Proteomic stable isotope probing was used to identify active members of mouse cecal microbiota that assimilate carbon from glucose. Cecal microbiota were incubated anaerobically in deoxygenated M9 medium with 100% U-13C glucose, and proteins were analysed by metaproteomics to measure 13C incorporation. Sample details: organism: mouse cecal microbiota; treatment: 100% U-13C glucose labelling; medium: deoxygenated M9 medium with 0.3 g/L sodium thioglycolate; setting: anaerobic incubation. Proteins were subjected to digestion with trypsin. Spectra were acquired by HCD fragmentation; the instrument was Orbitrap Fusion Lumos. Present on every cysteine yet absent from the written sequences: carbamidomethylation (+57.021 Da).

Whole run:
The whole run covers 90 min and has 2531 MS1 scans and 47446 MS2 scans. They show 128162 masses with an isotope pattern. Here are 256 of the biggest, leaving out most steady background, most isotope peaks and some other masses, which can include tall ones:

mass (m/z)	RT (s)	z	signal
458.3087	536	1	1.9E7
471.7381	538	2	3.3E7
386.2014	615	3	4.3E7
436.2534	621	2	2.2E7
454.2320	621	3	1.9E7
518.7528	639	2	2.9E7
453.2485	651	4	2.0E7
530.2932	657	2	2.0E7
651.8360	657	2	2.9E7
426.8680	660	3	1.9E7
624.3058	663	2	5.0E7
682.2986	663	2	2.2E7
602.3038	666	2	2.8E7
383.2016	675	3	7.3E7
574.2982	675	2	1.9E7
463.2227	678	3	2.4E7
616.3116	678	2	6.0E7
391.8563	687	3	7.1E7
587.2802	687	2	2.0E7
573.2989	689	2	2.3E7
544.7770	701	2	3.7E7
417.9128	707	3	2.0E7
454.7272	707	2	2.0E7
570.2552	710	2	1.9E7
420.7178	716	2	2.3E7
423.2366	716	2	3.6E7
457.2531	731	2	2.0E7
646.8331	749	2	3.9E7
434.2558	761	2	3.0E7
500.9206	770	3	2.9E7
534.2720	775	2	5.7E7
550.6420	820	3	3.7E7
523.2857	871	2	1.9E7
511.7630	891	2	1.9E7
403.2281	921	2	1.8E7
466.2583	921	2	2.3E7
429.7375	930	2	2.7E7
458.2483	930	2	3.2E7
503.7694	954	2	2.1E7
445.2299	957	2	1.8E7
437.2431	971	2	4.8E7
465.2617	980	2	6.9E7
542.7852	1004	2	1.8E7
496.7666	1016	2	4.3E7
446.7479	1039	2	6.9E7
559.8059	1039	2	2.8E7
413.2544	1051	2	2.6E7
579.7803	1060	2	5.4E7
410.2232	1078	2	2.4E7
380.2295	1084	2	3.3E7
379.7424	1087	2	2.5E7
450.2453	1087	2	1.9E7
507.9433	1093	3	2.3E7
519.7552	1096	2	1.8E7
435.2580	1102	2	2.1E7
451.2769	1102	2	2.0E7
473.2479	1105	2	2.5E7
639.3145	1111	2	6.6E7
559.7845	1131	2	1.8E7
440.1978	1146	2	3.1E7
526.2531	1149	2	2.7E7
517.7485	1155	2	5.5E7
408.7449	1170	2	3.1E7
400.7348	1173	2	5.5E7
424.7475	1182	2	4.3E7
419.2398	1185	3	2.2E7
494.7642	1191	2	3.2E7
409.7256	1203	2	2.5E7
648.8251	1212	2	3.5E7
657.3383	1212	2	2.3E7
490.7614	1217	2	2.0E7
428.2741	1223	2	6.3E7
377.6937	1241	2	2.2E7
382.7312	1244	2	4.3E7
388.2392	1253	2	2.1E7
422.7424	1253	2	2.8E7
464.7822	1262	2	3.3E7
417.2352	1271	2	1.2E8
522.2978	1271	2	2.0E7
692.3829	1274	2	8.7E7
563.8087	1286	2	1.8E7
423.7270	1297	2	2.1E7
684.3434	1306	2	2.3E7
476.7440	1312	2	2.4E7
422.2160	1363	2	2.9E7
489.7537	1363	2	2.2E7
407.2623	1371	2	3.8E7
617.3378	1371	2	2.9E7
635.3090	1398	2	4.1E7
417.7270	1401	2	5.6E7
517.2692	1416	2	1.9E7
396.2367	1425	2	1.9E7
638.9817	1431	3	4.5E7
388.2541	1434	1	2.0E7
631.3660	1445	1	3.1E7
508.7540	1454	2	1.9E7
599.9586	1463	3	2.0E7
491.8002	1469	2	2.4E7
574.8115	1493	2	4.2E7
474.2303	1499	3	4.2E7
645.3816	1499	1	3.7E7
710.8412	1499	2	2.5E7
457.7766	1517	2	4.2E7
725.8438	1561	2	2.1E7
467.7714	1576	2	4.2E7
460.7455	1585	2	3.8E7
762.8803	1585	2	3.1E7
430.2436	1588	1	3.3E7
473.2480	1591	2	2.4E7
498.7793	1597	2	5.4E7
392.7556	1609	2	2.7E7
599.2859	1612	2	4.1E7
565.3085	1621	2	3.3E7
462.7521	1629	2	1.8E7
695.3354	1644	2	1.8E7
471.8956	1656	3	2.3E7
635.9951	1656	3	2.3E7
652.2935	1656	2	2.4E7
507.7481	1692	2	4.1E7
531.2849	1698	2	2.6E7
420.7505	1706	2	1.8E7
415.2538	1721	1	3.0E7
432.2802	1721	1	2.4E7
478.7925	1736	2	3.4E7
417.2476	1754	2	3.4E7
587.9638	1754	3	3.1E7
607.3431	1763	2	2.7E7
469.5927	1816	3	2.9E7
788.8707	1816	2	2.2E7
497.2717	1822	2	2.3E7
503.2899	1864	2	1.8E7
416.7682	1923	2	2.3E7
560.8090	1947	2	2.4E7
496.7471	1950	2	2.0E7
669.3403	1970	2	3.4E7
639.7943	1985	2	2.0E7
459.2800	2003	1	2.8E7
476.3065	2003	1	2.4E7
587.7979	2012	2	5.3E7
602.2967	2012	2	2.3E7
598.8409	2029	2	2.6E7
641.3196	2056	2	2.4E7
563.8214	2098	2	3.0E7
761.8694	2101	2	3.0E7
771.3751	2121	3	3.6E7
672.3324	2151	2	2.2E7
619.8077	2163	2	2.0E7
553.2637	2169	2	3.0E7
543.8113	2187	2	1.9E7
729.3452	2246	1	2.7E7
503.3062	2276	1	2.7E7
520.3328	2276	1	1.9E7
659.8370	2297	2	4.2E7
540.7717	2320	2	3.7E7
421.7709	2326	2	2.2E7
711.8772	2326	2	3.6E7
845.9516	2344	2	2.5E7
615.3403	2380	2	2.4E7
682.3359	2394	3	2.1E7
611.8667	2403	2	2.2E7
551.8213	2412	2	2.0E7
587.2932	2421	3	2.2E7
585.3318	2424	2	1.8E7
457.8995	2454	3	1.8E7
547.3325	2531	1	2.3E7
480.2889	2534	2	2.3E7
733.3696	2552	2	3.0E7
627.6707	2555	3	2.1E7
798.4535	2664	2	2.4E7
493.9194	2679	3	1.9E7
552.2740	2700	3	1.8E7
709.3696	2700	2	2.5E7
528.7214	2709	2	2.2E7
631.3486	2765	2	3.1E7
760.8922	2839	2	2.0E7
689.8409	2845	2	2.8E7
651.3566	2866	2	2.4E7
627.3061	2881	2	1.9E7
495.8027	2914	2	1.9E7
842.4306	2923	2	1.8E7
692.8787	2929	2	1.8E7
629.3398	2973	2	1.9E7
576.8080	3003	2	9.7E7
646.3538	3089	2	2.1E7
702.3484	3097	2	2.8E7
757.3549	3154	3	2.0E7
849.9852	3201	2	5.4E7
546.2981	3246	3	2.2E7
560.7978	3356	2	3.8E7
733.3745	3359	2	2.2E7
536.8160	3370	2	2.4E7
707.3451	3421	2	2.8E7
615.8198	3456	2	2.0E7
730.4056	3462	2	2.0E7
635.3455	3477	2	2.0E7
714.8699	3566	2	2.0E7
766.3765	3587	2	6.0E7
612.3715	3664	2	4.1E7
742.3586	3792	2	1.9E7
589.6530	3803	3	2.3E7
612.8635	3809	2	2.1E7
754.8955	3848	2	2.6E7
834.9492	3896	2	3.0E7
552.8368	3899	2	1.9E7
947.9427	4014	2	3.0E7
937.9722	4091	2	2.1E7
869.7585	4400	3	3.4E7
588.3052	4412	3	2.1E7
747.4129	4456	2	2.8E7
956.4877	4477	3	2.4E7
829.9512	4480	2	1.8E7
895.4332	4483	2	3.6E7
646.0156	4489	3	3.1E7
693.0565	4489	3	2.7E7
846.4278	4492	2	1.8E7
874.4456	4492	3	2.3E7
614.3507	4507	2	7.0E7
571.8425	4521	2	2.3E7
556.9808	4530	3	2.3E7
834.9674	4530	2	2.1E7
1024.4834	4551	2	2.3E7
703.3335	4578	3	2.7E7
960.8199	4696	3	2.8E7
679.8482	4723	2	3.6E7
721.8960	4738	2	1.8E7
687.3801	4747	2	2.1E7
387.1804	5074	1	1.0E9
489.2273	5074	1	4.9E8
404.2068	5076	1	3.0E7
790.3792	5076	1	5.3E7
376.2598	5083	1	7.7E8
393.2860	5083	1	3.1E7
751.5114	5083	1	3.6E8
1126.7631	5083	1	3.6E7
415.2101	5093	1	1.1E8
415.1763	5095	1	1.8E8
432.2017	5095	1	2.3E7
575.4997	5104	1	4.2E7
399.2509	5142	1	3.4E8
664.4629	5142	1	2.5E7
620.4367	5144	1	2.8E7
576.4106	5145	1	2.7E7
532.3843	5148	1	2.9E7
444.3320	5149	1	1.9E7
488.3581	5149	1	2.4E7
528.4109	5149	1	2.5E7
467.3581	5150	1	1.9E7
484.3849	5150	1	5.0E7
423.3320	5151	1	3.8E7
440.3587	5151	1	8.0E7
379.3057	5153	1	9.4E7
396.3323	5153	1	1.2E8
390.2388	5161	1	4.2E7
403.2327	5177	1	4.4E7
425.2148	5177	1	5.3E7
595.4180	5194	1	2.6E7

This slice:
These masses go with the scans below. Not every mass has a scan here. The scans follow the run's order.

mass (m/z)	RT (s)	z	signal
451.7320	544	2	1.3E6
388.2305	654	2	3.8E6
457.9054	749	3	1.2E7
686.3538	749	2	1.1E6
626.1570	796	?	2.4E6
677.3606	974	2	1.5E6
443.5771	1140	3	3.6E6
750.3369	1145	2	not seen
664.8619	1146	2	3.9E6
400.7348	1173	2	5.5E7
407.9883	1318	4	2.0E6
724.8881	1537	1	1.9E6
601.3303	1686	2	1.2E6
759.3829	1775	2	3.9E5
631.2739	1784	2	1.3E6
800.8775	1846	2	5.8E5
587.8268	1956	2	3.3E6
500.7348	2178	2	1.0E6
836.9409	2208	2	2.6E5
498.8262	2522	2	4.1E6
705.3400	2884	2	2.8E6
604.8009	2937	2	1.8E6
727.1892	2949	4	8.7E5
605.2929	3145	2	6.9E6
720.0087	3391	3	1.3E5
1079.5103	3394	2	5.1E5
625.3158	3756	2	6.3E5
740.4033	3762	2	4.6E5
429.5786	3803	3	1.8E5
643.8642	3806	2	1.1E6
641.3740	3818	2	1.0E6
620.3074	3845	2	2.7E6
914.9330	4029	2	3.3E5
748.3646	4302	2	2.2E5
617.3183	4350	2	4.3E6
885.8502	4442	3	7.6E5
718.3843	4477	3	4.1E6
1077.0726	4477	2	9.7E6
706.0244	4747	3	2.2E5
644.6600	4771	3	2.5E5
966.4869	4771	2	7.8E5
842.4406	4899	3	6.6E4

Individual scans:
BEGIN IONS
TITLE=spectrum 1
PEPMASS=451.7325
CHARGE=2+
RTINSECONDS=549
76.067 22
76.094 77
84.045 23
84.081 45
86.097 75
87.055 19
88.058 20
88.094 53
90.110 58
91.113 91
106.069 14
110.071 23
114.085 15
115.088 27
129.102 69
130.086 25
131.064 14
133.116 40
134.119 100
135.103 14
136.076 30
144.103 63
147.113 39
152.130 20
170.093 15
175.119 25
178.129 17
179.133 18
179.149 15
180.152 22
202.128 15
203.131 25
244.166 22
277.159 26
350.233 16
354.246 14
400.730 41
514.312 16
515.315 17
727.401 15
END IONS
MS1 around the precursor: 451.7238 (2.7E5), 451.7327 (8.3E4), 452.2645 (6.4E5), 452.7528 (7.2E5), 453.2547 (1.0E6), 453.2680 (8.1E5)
Best hit: not identified

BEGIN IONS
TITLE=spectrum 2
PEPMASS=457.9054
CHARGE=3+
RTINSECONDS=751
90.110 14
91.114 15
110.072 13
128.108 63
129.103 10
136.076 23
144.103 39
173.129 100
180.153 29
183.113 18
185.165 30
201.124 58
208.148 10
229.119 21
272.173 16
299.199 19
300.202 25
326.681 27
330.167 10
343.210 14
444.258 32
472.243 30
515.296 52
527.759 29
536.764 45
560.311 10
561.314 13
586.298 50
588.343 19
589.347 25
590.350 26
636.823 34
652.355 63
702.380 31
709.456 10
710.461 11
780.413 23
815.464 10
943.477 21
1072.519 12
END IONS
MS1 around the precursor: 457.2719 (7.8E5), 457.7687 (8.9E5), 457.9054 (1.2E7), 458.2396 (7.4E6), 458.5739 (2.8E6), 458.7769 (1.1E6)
Best hit: VTVEYQHATAPR
Match confidence: confident
Labelled peaks: 272.173 (y2), 343.210 (y3), 444.258 (y4), 515.296 (y5), 652.355 (y6), 326.681 (y6++), 780.413 (y7), 943.477 (y8), 472.243 (y8++), 1072.519 (y9), 536.764 (y9++), 586.298 (y10++), 636.823 (y11++), 201.124 (b2), 527.759 (y9-H2O++), 183.113 (b2-H2O), 173.129 (a2), 229.119 (internal VE), 330.167 (internal TVE), 110.072 (imm. H), 136.076 (imm. Y)

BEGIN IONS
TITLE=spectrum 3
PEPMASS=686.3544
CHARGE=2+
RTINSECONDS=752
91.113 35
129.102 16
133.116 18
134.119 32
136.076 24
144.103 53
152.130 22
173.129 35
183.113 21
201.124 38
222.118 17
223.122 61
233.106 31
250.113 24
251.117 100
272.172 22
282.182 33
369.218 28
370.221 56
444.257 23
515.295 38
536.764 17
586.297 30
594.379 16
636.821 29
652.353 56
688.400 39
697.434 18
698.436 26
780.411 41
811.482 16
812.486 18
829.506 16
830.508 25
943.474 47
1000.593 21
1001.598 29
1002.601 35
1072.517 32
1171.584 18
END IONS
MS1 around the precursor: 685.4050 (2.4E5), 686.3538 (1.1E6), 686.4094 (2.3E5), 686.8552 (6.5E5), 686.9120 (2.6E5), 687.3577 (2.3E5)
Same neutral mass as scan 2, in a different charge state and at about the same time. The peaks in common include scan 2's y5, y6, y7, y8, y9, y9++, y10++ and y11++.
Best hit: VTVEYQHATAPR
Match confidence: confident
Labelled peaks: 272.172 (y2), 444.257 (y4), 515.295 (y5), 652.353 (y6), 780.411 (y7), 943.474 (y8), 1072.517 (y9), 536.764 (y9++), 1171.584 (y10), 586.297 (y10++), 636.821 (y11++), 201.124 (b2), 183.113 (b2-H2O), 282.182 (b3-H2O), 173.129 (a2), 136.076 (imm. Y)

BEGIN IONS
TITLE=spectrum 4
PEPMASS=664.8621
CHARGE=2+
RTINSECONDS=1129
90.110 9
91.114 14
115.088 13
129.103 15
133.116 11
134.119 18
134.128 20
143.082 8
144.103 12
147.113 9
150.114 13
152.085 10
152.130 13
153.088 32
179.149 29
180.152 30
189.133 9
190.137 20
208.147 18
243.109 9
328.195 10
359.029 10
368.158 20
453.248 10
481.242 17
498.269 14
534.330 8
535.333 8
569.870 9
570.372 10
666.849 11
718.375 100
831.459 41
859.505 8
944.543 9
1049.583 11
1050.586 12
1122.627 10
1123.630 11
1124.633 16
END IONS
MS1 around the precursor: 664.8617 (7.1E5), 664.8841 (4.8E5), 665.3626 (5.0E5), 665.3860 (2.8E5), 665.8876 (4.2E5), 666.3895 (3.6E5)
Best hit: AAAGNIIPSSTGAAK
Match confidence: fairly confident
Labelled peaks: 147.113 (y1), 718.375 (y8), 831.459 (y9), 944.543 (y10), 143.082 (b2), 498.269 (b6), 129.103 (y1-H2O), 368.158 (b5-NH3), 481.242 (b6-NH3), 115.088 (a2), 243.109 (internal AGN)

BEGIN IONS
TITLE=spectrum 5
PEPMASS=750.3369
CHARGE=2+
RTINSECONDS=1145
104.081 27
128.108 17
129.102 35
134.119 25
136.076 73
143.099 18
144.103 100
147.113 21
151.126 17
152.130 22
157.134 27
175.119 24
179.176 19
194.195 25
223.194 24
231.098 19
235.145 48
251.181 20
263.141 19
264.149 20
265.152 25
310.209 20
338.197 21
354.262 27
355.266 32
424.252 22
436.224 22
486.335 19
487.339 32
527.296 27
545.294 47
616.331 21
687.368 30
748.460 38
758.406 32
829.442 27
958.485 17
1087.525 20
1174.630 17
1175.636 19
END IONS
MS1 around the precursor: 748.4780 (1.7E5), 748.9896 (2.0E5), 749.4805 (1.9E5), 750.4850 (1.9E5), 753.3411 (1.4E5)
Best hit: VYNEEENSVMTGK
Match confidence: fairly confident
Labelled peaks: 147.113 (y1), 436.224 (y4), 263.141 (b2), 129.102 (y1-H2O), 235.145 (a2), 136.076 (imm. Y)

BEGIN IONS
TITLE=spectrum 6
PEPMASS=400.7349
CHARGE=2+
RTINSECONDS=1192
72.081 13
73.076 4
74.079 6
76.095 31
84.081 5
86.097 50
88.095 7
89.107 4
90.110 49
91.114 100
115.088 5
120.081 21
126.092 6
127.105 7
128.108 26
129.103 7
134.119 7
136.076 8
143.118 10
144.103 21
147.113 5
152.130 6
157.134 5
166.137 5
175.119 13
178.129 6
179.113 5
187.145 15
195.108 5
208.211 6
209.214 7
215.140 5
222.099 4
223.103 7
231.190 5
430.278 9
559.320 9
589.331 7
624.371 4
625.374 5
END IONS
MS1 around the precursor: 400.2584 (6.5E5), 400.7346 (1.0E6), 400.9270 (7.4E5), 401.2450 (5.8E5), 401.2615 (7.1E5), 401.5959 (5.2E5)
Best hit: AGLEAALR
Match confidence: leaning
Labelled peaks: 175.119 (y1), 430.278 (y4), 559.320 (y5), 86.097 (imm. L/I)

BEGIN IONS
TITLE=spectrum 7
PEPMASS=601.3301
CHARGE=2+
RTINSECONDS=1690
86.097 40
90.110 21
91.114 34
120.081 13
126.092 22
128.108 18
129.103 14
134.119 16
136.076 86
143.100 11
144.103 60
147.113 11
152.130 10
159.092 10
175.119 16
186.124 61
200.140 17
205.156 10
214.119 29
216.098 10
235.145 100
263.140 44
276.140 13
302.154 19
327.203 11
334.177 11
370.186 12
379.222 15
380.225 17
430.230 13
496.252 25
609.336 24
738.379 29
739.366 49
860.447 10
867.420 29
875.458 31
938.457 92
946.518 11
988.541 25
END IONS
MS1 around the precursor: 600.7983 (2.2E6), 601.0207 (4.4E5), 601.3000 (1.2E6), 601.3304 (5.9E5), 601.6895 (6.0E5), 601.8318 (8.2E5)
Best hit: NVISALQSGANK
Match confidence: fairly confident
Labelled peaks: 147.113 (y1), 875.458 (y9), 988.541 (y10), 214.119 (b2), 327.203 (b3), 129.103 (y1-H2O), 186.124 (a2), 86.097 (imm. L/I)

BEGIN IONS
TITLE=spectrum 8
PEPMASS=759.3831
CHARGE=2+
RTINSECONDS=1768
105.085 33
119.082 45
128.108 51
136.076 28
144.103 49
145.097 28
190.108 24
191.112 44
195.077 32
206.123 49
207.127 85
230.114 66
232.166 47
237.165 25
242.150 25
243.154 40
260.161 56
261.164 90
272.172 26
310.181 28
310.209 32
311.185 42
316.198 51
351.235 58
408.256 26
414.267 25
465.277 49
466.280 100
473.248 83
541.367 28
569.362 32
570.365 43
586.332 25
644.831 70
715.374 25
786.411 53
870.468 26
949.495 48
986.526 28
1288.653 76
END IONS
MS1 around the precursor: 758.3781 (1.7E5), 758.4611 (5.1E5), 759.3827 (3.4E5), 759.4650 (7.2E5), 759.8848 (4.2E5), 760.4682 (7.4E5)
Best hit: TQPSAYQEEVLPR
Match confidence: fairly confident
Labelled peaks: 272.172 (y2), 870.468 (y7), 1288.653 (y11), 644.831 (y11++), 230.114 (b2), 136.076 (imm. Y)

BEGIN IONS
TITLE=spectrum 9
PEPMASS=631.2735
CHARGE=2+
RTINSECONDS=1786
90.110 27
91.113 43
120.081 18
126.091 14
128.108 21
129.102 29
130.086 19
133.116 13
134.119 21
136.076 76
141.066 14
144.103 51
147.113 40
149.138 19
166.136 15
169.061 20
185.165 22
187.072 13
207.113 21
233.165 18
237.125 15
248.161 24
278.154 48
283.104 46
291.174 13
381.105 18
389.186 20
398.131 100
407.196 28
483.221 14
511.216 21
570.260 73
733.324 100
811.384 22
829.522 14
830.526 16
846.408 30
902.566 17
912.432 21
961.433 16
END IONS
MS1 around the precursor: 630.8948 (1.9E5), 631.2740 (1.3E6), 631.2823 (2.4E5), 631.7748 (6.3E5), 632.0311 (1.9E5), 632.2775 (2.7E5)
Best hit: EGNDLYYEMK
Match confidence: confident
Labelled peaks: 147.113 (y1), 278.154 (y2), 407.196 (y3), 570.260 (y4), 733.324 (y5), 846.408 (y6), 961.433 (y7), 187.072 (b2), 129.102 (y1-H2O), 130.086 (y1-NH3), 389.186 (y3-H2O), 169.061 (b2-H2O), 283.104 (b3-H2O), 398.131 (b4-H2O), 511.216 (b5-H2O), 136.076 (imm. Y)

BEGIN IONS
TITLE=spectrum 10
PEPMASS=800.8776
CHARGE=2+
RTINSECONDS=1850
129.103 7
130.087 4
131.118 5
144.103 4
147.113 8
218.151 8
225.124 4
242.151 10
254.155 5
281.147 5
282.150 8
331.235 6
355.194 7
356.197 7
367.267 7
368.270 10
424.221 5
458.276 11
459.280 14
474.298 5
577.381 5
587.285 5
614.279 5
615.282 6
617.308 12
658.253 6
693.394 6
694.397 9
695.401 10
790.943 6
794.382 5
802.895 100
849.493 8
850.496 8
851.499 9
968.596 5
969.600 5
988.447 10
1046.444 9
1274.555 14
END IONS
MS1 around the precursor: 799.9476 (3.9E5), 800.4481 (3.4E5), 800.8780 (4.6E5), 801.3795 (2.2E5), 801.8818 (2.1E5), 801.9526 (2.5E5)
Best hit: IQEELGSDAAYGYGK
Match confidence: fairly confident
Labelled peaks: 147.113 (y1), 424.221 (y4), 587.285 (y5), 988.447 (y10), 242.151 (b2), 129.103 (y1-H2O), 130.087 (y1-NH3), 225.124 (b2-NH3)

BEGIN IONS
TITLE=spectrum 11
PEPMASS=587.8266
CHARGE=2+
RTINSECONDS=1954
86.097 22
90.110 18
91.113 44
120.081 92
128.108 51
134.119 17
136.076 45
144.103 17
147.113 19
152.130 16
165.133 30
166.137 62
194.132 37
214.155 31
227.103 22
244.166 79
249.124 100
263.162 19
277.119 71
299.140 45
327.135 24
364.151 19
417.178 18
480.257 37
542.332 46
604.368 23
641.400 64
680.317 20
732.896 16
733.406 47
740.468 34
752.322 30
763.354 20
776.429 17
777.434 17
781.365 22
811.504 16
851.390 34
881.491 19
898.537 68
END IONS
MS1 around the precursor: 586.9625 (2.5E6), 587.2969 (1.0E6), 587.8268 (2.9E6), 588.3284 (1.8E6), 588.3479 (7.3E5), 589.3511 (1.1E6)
Best hit: FESAVVGGAIPK
Match confidence: confident
Labelled peaks: 147.113 (y1), 244.166 (y2), 542.332 (y6), 641.400 (y7), 740.468 (y8), 811.504 (y9), 898.537 (y10), 277.119 (b2), 364.151 (b3), 417.178 (b4-H2O), 249.124 (a2), 86.097 (imm. L/I), 120.081 (imm. F)

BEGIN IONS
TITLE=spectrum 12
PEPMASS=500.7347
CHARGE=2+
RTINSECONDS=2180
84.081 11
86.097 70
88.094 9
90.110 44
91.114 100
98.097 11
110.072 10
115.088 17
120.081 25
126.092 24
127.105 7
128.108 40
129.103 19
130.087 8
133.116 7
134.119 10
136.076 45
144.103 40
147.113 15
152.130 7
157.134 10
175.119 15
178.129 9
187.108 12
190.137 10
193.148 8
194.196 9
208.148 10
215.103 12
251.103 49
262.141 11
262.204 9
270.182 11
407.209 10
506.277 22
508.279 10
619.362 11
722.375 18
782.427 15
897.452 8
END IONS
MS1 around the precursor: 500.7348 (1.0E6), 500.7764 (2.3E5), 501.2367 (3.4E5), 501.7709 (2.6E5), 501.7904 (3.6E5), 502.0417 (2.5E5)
Best hit: DYDVFVDK
Match confidence: confident
Labelled peaks: 147.113 (y1), 262.141 (y2), 508.279 (y4), 722.375 (y6), 129.103 (y1-H2O), 130.087 (y1-NH3), 251.103 (a2), 84.081 (imm. K-NH3), 120.081 (imm. F), 136.076 (imm. Y)

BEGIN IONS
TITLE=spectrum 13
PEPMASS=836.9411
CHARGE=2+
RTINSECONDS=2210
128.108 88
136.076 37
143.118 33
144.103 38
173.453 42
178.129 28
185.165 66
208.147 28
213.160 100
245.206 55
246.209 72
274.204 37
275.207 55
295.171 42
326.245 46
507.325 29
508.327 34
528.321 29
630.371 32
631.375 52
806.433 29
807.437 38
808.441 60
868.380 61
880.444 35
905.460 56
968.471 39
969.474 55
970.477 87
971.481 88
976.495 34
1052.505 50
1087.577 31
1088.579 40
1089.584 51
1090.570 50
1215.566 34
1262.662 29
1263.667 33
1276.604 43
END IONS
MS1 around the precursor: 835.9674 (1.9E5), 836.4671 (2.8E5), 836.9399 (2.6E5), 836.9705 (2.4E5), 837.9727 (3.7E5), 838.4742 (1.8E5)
Best hit: VLLAGENAGTLTEEGAK
Match confidence: fairly confident
Labelled peaks: 905.460 (y9), 976.495 (y10), 1276.604 (y13), 213.160 (b2), 326.245 (b3), 807.437 (b9-H2O), 185.165 (a2)

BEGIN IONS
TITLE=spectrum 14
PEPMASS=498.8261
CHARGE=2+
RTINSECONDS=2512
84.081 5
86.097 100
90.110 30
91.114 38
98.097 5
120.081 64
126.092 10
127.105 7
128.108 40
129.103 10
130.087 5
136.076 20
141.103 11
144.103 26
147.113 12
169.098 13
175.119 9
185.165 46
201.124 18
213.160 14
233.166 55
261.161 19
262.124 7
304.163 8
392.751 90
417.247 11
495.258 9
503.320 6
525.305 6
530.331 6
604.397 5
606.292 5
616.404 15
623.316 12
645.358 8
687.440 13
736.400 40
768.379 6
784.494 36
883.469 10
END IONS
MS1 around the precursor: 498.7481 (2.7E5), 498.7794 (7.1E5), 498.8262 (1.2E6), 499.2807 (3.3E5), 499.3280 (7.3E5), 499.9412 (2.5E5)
Best hit: IVPALTAALK
Match confidence: confident
Labelled peaks: 147.113 (y1), 503.320 (y5), 616.404 (y6), 687.440 (y7), 784.494 (y8), 392.751 (y8++), 213.160 (b2), 129.103 (y1-H2O), 130.087 (y1-NH3), 185.165 (a2), 525.305 (internal PALTAA), 84.081 (imm. K-NH3), 86.097 (imm. L/I)

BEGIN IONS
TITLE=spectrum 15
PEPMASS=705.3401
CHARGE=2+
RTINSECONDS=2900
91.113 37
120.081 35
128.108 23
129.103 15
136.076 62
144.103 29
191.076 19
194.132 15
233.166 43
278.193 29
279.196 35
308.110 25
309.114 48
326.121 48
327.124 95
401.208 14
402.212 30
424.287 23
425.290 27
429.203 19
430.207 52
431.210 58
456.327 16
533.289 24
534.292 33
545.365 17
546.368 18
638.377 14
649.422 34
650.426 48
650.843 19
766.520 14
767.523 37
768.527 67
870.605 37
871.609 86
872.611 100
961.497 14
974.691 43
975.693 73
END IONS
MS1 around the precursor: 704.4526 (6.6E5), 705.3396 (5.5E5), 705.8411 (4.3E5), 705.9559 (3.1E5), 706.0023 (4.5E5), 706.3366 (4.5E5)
Best hit: FIQAYFQYDSK
Match confidence: tentative
Labelled peaks: 129.103 (y1-H2O), 233.166 (a2), 120.081 (imm. F), 136.076 (imm. Y)

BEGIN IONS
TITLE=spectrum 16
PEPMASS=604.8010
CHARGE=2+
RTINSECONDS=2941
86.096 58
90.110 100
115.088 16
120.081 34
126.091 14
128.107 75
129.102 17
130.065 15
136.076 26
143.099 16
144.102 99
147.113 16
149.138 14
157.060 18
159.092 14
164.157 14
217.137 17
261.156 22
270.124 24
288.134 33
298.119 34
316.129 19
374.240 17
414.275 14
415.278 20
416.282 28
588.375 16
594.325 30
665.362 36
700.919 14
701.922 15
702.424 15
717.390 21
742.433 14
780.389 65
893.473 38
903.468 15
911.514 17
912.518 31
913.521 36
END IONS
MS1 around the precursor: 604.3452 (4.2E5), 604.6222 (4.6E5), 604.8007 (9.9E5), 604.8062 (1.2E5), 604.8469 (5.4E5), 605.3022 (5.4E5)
Best hit: EWLDAGYLNK
Match confidence: confident
Labelled peaks: 147.113 (y1), 261.156 (y2), 374.240 (y3), 594.325 (y5), 665.362 (y6), 780.389 (y7), 893.473 (y8), 316.129 (b2), 129.102 (y1-H2O), 298.119 (b2-H2O), 288.134 (a2), 86.096 (imm. L/I), 136.076 (imm. Y), 159.092 (imm. W)

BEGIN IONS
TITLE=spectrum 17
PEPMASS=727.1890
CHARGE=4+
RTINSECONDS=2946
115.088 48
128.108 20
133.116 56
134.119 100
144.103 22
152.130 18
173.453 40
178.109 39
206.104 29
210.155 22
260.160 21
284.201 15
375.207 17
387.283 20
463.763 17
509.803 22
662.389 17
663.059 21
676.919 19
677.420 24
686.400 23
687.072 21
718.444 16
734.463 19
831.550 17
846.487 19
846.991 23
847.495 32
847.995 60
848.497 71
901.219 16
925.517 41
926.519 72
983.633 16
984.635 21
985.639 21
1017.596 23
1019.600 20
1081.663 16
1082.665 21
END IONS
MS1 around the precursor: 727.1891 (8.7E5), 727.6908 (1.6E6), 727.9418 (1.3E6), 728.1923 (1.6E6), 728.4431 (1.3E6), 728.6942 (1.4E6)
Best hit: unassigned

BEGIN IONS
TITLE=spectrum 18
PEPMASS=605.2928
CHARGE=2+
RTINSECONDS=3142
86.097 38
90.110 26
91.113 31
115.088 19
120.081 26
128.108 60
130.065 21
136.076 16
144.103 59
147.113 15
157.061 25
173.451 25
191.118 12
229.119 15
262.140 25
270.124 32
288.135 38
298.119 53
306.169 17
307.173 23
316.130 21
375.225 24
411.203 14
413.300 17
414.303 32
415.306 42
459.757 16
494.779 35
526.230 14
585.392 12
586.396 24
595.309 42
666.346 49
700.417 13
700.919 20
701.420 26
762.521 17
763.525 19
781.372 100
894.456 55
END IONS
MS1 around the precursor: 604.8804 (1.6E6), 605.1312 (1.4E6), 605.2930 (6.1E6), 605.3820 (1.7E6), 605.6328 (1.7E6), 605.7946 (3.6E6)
Against scan 16, the neutral mass is about 0.98 Da heavier. Shared peaks include scan 16's b2 and y1. Shifted by that mass: scan 16's y2 to 262.140, y3 to 375.225, y5 to 595.309, y6 to 666.346, y7 to 781.372.
Best hit: EWLDAGYLN(+0.98)K
Match confidence: confident
Labelled peaks: 147.113 (y1), 262.140 (y2), 375.225 (y3), 595.309 (y5), 666.346 (y6), 781.372 (y7), 894.456 (y8), 316.130 (b2), 298.119 (b2-H2O), 411.203 (b3-H2O), 526.230 (b4-H2O), 288.135 (a2), 229.119 (internal LD), 86.097 (imm. L/I), 136.076 (imm. Y)

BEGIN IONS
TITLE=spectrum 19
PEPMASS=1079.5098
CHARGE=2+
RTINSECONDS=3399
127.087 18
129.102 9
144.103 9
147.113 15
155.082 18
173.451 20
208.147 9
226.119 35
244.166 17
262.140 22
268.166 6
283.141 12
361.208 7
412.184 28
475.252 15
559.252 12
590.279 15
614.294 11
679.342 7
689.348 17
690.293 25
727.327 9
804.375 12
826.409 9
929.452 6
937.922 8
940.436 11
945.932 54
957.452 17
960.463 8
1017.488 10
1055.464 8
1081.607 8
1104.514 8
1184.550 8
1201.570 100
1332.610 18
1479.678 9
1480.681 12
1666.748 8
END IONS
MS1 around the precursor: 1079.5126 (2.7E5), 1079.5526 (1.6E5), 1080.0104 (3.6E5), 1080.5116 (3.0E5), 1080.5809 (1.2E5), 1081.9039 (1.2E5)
Best hit: GPLPQGEFMPSGGVDVDNVDK
Match confidence: confident
Labelled peaks: 147.113 (y1), 262.140 (y2), 361.208 (y3), 475.252 (y4), 590.279 (y5), 689.348 (y6), 804.375 (y7), 960.463 (y9), 1017.488 (y10), 1104.514 (y11), 1201.570 (y12), 1332.610 (y13), 1479.678 (y14), 945.932 (y18++), 155.082 (b2), 268.166 (b3), 679.342 (b7), 826.409 (b8), 957.452 (b9), 129.102 (y1-H2O), 1184.550 (y12-NH3), 1666.748 (b17-NH3), 127.087 (a2), 929.452 (a9), 226.119 (internal PQ), 283.141 (internal PQG), 412.184 (internal PQGE), 559.252 (internal PQGEF), 690.293 (internal PQGEFM), 1480.681 (y14 13C)

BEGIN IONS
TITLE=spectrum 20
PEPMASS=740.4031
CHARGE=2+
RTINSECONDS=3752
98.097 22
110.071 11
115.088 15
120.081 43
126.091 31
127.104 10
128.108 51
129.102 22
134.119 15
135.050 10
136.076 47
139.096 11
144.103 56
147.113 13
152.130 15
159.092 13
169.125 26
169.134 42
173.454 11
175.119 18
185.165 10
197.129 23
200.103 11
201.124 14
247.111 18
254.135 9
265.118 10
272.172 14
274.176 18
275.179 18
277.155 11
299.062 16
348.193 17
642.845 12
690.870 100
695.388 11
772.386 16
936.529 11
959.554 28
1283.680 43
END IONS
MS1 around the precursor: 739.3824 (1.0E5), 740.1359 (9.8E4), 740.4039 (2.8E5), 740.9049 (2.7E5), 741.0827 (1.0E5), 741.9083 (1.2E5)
Best hit: VPPSYQLYFIPR
Match confidence: confident
Labelled peaks: 175.119 (y1), 272.172 (y2), 695.388 (y5), 936.529 (y7), 1283.680 (y10), 690.870 (y11++), 197.129 (b2), 169.134 (a2), 120.081 (imm. F), 136.076 (imm. Y)

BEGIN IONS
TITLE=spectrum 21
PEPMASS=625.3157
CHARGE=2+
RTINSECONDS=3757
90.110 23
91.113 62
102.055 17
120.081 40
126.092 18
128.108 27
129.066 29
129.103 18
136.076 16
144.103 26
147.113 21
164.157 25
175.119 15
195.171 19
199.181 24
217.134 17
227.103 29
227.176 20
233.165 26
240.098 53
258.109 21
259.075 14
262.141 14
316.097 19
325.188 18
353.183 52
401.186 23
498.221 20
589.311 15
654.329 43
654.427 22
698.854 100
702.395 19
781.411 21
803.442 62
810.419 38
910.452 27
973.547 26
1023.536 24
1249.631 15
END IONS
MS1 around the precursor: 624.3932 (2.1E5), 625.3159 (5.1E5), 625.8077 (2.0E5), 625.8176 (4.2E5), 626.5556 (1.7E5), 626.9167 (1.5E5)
Best hit: EM(+15.99)GITLDWIR
Match confidence: confident
Labelled peaks: 175.119 (y1), 589.311 (y4), 702.395 (y5), 803.442 (y6), 973.547 (y8), 259.075 (b2-H2O), 316.097 (b3-H2O), 102.055 (a1), 1249.631 (precursor)

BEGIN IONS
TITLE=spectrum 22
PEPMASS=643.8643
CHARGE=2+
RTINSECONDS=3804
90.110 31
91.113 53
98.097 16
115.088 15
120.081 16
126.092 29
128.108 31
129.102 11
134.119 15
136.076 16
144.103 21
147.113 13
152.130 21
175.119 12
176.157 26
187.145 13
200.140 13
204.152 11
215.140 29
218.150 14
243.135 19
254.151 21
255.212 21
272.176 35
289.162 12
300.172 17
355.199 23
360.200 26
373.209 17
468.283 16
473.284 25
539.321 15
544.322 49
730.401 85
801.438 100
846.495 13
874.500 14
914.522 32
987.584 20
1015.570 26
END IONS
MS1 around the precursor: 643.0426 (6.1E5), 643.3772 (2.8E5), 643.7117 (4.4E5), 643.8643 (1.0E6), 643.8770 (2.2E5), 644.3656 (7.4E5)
Best hit: GTLTLAWAIANR
Match confidence: confident
Labelled peaks: 175.119 (y1), 289.162 (y2), 360.200 (y3), 473.284 (y4), 544.322 (y5), 730.401 (y6), 801.438 (y7), 914.522 (y8), 1015.570 (y9), 373.209 (b4), 254.151 (b3-H2O), 355.199 (b4-H2O), 468.283 (b5-H2O), 539.321 (b6-H2O), 187.145 (internal TL-CO), 215.140 (internal TL)

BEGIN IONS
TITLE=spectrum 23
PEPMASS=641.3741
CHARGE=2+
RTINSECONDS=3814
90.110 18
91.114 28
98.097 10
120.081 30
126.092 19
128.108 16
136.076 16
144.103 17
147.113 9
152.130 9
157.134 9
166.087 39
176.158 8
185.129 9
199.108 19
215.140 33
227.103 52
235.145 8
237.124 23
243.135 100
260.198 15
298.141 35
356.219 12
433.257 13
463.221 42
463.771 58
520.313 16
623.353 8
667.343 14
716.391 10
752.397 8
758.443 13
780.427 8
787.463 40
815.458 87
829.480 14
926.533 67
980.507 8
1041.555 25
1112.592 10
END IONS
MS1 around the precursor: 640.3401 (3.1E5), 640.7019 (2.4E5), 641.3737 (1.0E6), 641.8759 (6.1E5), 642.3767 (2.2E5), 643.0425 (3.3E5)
Best hit: LELPAGVNIDIK
Match confidence: confident
Labelled peaks: 147.113 (y1), 260.198 (y2), 758.443 (y7), 829.480 (y8), 926.533 (y9), 463.771 (y9++), 520.313 (y10++), 243.135 (b2), 356.219 (b3), 215.140 (a2)

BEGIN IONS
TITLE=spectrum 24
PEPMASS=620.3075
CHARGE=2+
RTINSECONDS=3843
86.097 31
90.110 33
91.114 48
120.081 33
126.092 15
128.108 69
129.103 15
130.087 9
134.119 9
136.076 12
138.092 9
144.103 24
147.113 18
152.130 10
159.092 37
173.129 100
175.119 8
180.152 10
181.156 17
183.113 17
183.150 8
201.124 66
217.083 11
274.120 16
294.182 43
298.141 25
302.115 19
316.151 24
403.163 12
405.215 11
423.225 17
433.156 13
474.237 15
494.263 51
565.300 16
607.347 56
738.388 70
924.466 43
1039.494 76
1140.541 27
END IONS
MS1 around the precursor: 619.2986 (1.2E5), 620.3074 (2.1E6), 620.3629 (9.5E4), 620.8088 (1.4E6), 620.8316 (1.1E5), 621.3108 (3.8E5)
Best hit: VTDWMIAEFK
Match confidence: confident
Labelled peaks: 147.113 (y1), 294.182 (y2), 423.225 (y3), 494.263 (y4), 607.347 (y5), 738.388 (y6), 924.466 (y7), 1039.494 (y8), 1140.541 (y9), 201.124 (b2), 316.151 (b3), 129.103 (y1-H2O), 130.087 (y1-NH3), 405.215 (y3-H2O), 183.113 (b2-H2O), 298.141 (b3-H2O), 173.129 (a2), 217.083 (internal TD), 274.120 (internal DW-CO), 302.115 (internal DW), 403.163 (internal TDW), 433.156 (internal DWM), 86.097 (imm. L/I), 120.081 (imm. F), 159.092 (imm. W)

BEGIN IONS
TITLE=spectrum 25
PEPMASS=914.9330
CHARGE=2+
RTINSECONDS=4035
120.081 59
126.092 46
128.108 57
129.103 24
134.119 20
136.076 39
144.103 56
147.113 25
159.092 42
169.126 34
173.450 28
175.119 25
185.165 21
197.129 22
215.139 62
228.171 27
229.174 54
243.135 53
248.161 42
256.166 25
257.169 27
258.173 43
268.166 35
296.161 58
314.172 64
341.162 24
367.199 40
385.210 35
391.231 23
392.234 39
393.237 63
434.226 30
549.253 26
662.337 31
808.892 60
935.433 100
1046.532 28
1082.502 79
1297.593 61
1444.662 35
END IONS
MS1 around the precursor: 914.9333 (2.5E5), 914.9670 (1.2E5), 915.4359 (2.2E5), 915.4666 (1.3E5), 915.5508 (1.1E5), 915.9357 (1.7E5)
Best hit: ELAAFSQFGSELDADTK
Match confidence: confident
Labelled peaks: 147.113 (y1), 248.161 (y2), 434.226 (y4), 549.253 (y5), 662.337 (y6), 935.433 (y9), 1082.502 (y10), 1297.593 (y12), 1444.662 (y13), 243.135 (b2), 314.172 (b3), 385.210 (b4), 129.103 (y1-H2O), 296.161 (b3-H2O), 367.199 (b4-H2O), 215.139 (a2), 256.166 (internal LAA), 120.081 (imm. F)

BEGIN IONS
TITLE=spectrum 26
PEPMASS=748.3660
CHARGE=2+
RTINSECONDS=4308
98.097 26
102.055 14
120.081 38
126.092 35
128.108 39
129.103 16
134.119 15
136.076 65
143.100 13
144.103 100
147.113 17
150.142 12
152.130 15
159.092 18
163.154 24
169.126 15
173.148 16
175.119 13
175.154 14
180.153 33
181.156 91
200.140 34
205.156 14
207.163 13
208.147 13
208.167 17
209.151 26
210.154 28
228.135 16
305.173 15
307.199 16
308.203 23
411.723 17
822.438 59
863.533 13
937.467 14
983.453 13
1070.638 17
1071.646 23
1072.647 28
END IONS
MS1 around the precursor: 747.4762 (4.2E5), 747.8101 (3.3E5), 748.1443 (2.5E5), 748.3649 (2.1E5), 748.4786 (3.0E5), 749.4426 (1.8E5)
Best hit: NIWVFIETECGK
Match confidence: fairly confident
Labelled peaks: 147.113 (y1), 983.453 (y8), 228.135 (b2), 129.103 (y1-H2O), 200.140 (a2), 102.055 (imm. E), 120.081 (imm. F), 159.092 (imm. W)

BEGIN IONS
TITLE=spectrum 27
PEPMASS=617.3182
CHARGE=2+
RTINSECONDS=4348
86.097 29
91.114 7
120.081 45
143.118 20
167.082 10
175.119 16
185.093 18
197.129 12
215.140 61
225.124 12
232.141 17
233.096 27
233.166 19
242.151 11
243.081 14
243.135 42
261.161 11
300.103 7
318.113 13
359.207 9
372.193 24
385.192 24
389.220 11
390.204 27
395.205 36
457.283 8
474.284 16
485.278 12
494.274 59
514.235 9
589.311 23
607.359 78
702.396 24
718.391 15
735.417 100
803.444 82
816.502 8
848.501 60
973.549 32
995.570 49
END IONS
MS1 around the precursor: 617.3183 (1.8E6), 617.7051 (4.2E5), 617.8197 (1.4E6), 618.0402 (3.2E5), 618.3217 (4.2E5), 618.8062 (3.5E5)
Compared with scan 21, this peptide measures about 15.99 Da lighter. Recurring here: scan 21's y1, y4, y5, y6 and y8.
Best hit: EMGITLDWIR
Match confidence: confident
Labelled peaks: 175.119 (y1), 474.284 (y3), 589.311 (y4), 702.396 (y5), 803.444 (y6), 973.549 (y8), 318.113 (b3), 243.081 (b2-H2O), 300.103 (b3-H2O), 514.235 (b5-H2O), 233.096 (a2), 86.097 (imm. L/I)

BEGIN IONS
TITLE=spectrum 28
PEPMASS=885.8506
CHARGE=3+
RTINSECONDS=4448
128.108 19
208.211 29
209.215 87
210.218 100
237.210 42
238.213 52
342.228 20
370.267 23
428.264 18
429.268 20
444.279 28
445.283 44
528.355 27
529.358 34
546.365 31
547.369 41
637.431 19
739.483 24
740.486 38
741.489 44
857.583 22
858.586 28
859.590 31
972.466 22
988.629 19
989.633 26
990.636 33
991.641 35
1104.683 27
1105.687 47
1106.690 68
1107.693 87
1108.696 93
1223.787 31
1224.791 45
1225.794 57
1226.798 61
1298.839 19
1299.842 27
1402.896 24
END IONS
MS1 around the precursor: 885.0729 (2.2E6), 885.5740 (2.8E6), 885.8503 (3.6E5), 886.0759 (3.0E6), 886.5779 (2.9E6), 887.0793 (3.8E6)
Best hit: not identified

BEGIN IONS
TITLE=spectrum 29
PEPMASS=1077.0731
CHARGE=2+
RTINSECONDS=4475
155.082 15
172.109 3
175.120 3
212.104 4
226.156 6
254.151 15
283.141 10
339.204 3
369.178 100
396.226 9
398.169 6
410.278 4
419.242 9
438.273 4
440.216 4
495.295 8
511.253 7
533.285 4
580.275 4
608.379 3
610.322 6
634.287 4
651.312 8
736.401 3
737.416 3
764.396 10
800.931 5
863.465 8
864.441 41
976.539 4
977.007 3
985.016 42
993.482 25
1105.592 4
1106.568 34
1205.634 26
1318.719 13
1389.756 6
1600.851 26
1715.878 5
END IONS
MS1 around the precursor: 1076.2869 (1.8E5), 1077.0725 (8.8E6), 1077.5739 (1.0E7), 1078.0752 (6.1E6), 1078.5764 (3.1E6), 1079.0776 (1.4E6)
Best hit: LAPGVDPNALVIEPYANPFR
Match confidence: confident
Labelled peaks: 175.120 (y1), 419.242 (y3), 533.285 (y4), 864.441 (y7), 993.482 (y8), 1106.568 (y9), 1205.634 (y10), 1318.719 (y11), 1389.756 (y12), 1600.851 (y14), 800.931 (y14++), 1715.878 (y15), 985.016 (y18++), 339.204 (b4), 438.273 (b5), 764.396 (b8), 410.278 (a5), 736.401 (a8), 155.082 (internal PG), 212.104 (internal PN), 254.151 (internal PGV), 283.141 (internal PNA), 369.178 (internal PGVD), 396.226 (internal PNAL), 398.169 (internal DPNA), 495.295 (internal PNALV), 580.275 (internal PGVDPN), 608.379 (internal PNALVI)

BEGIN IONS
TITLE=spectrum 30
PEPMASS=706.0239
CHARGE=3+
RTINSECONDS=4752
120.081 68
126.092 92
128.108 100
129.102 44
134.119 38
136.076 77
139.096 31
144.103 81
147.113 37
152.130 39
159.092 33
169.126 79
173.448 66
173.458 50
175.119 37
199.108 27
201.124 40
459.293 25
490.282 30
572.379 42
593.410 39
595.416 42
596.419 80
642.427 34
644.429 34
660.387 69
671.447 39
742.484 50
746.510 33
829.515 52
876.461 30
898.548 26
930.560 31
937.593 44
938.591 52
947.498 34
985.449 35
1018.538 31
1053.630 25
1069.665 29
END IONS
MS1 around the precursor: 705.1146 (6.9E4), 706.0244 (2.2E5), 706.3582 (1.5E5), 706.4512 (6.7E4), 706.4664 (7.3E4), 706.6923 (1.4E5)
Best hit: no confident match

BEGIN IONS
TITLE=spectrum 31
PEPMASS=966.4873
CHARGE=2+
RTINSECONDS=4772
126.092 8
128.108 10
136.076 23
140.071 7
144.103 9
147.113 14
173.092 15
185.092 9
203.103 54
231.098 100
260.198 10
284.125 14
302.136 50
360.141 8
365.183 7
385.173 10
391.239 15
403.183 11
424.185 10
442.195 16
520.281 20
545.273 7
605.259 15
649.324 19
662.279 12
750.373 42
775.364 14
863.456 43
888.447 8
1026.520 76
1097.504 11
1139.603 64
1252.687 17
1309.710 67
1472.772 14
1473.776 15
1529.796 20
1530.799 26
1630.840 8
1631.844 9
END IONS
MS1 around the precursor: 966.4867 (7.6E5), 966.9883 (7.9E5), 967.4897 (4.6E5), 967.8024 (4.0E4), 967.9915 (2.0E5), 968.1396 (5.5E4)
Best hit: TEATGYGLLYITEELMK
Match confidence: confident
Labelled peaks: 147.113 (y1), 391.239 (y3), 520.281 (y4), 649.324 (y5), 750.373 (y6), 863.456 (y7), 1026.520 (y8), 1139.603 (y9), 1252.687 (y10), 1309.710 (y11), 1472.772 (y12), 1529.796 (y13), 1630.840 (y14), 231.098 (b2), 302.136 (b3), 403.183 (b4), 284.125 (b3-H2O), 385.173 (b4-H2O), 442.195 (b5-H2O), 605.259 (b6-H2O), 662.279 (b7-H2O), 775.364 (b8-H2O), 888.447 (b9-H2O), 203.103 (a2), 173.092 (internal AT), 360.141 (internal TEE), 136.076 (imm. Y), 1473.776 (y12 13C), 1530.799 (y13 13C), 1631.844 (y14 13C)

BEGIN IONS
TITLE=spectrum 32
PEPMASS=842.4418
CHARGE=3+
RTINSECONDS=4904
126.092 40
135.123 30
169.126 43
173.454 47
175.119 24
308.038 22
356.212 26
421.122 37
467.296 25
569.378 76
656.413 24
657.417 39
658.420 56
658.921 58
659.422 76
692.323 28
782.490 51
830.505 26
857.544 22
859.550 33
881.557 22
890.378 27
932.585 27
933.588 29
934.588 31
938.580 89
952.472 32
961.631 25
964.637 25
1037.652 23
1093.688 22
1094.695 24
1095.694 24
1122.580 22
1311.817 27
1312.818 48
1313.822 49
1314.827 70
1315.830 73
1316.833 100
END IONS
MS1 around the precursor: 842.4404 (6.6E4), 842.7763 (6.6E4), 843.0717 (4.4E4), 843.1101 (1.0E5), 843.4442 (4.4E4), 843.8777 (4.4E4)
Best hit: unknown

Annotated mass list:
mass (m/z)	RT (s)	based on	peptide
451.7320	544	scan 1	unknown
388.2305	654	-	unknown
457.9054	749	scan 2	VTVEYQHATAPR
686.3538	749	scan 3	VTVEYQHATAPR
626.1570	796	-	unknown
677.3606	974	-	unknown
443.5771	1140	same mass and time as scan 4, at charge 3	AAAGNIIPSSTGAAK
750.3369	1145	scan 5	VYNEEENSVMTGK
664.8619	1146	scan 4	AAAGNIIPSSTGAAK
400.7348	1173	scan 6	AGLEAALR (uncertain)
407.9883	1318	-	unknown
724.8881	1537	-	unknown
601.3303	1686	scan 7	NVISALQSGANK
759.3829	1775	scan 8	TQPSAYQEEVLPR
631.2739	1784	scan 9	EGNDLYYEMK
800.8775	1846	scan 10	IQEELGSDAAYGYGK
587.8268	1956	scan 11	FESAVVGGAIPK
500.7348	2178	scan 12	DYDVFVDK
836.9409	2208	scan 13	VLLAGENAGTLTEEGAK
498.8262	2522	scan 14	IVPALTAALK
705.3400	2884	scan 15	FIQAYFQYDSK (uncertain)
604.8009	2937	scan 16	EWLDAGYLNK
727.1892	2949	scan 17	unknown
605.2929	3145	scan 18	EWLDAGYLN(+0.98)K
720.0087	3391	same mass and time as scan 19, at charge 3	GPLPQGEFMPSGGVDVDNVDK
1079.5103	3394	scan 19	GPLPQGEFMPSGGVDVDNVDK
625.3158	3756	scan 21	EM(+15.99)GITLDWIR
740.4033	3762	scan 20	VPPSYQLYFIPR
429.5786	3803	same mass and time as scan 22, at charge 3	GTLTLAWAIANR
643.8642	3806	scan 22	GTLTLAWAIANR
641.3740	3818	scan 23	LELPAGVNIDIK
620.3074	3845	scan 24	VTDWMIAEFK
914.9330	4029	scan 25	ELAAFSQFGSELDADTK
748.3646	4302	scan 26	NIWVFIETECGK
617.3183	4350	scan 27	EMGITLDWIR
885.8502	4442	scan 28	unknown
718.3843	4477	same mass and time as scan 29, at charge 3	LAPGVDPNALVIEPYANPFR
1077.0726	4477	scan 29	LAPGVDPNALVIEPYANPFR
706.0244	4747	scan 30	unknown
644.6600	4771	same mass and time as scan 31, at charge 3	TEATGYGLLYITEELMK
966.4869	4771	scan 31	TEATGYGLLYITEELMK
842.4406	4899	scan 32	unknown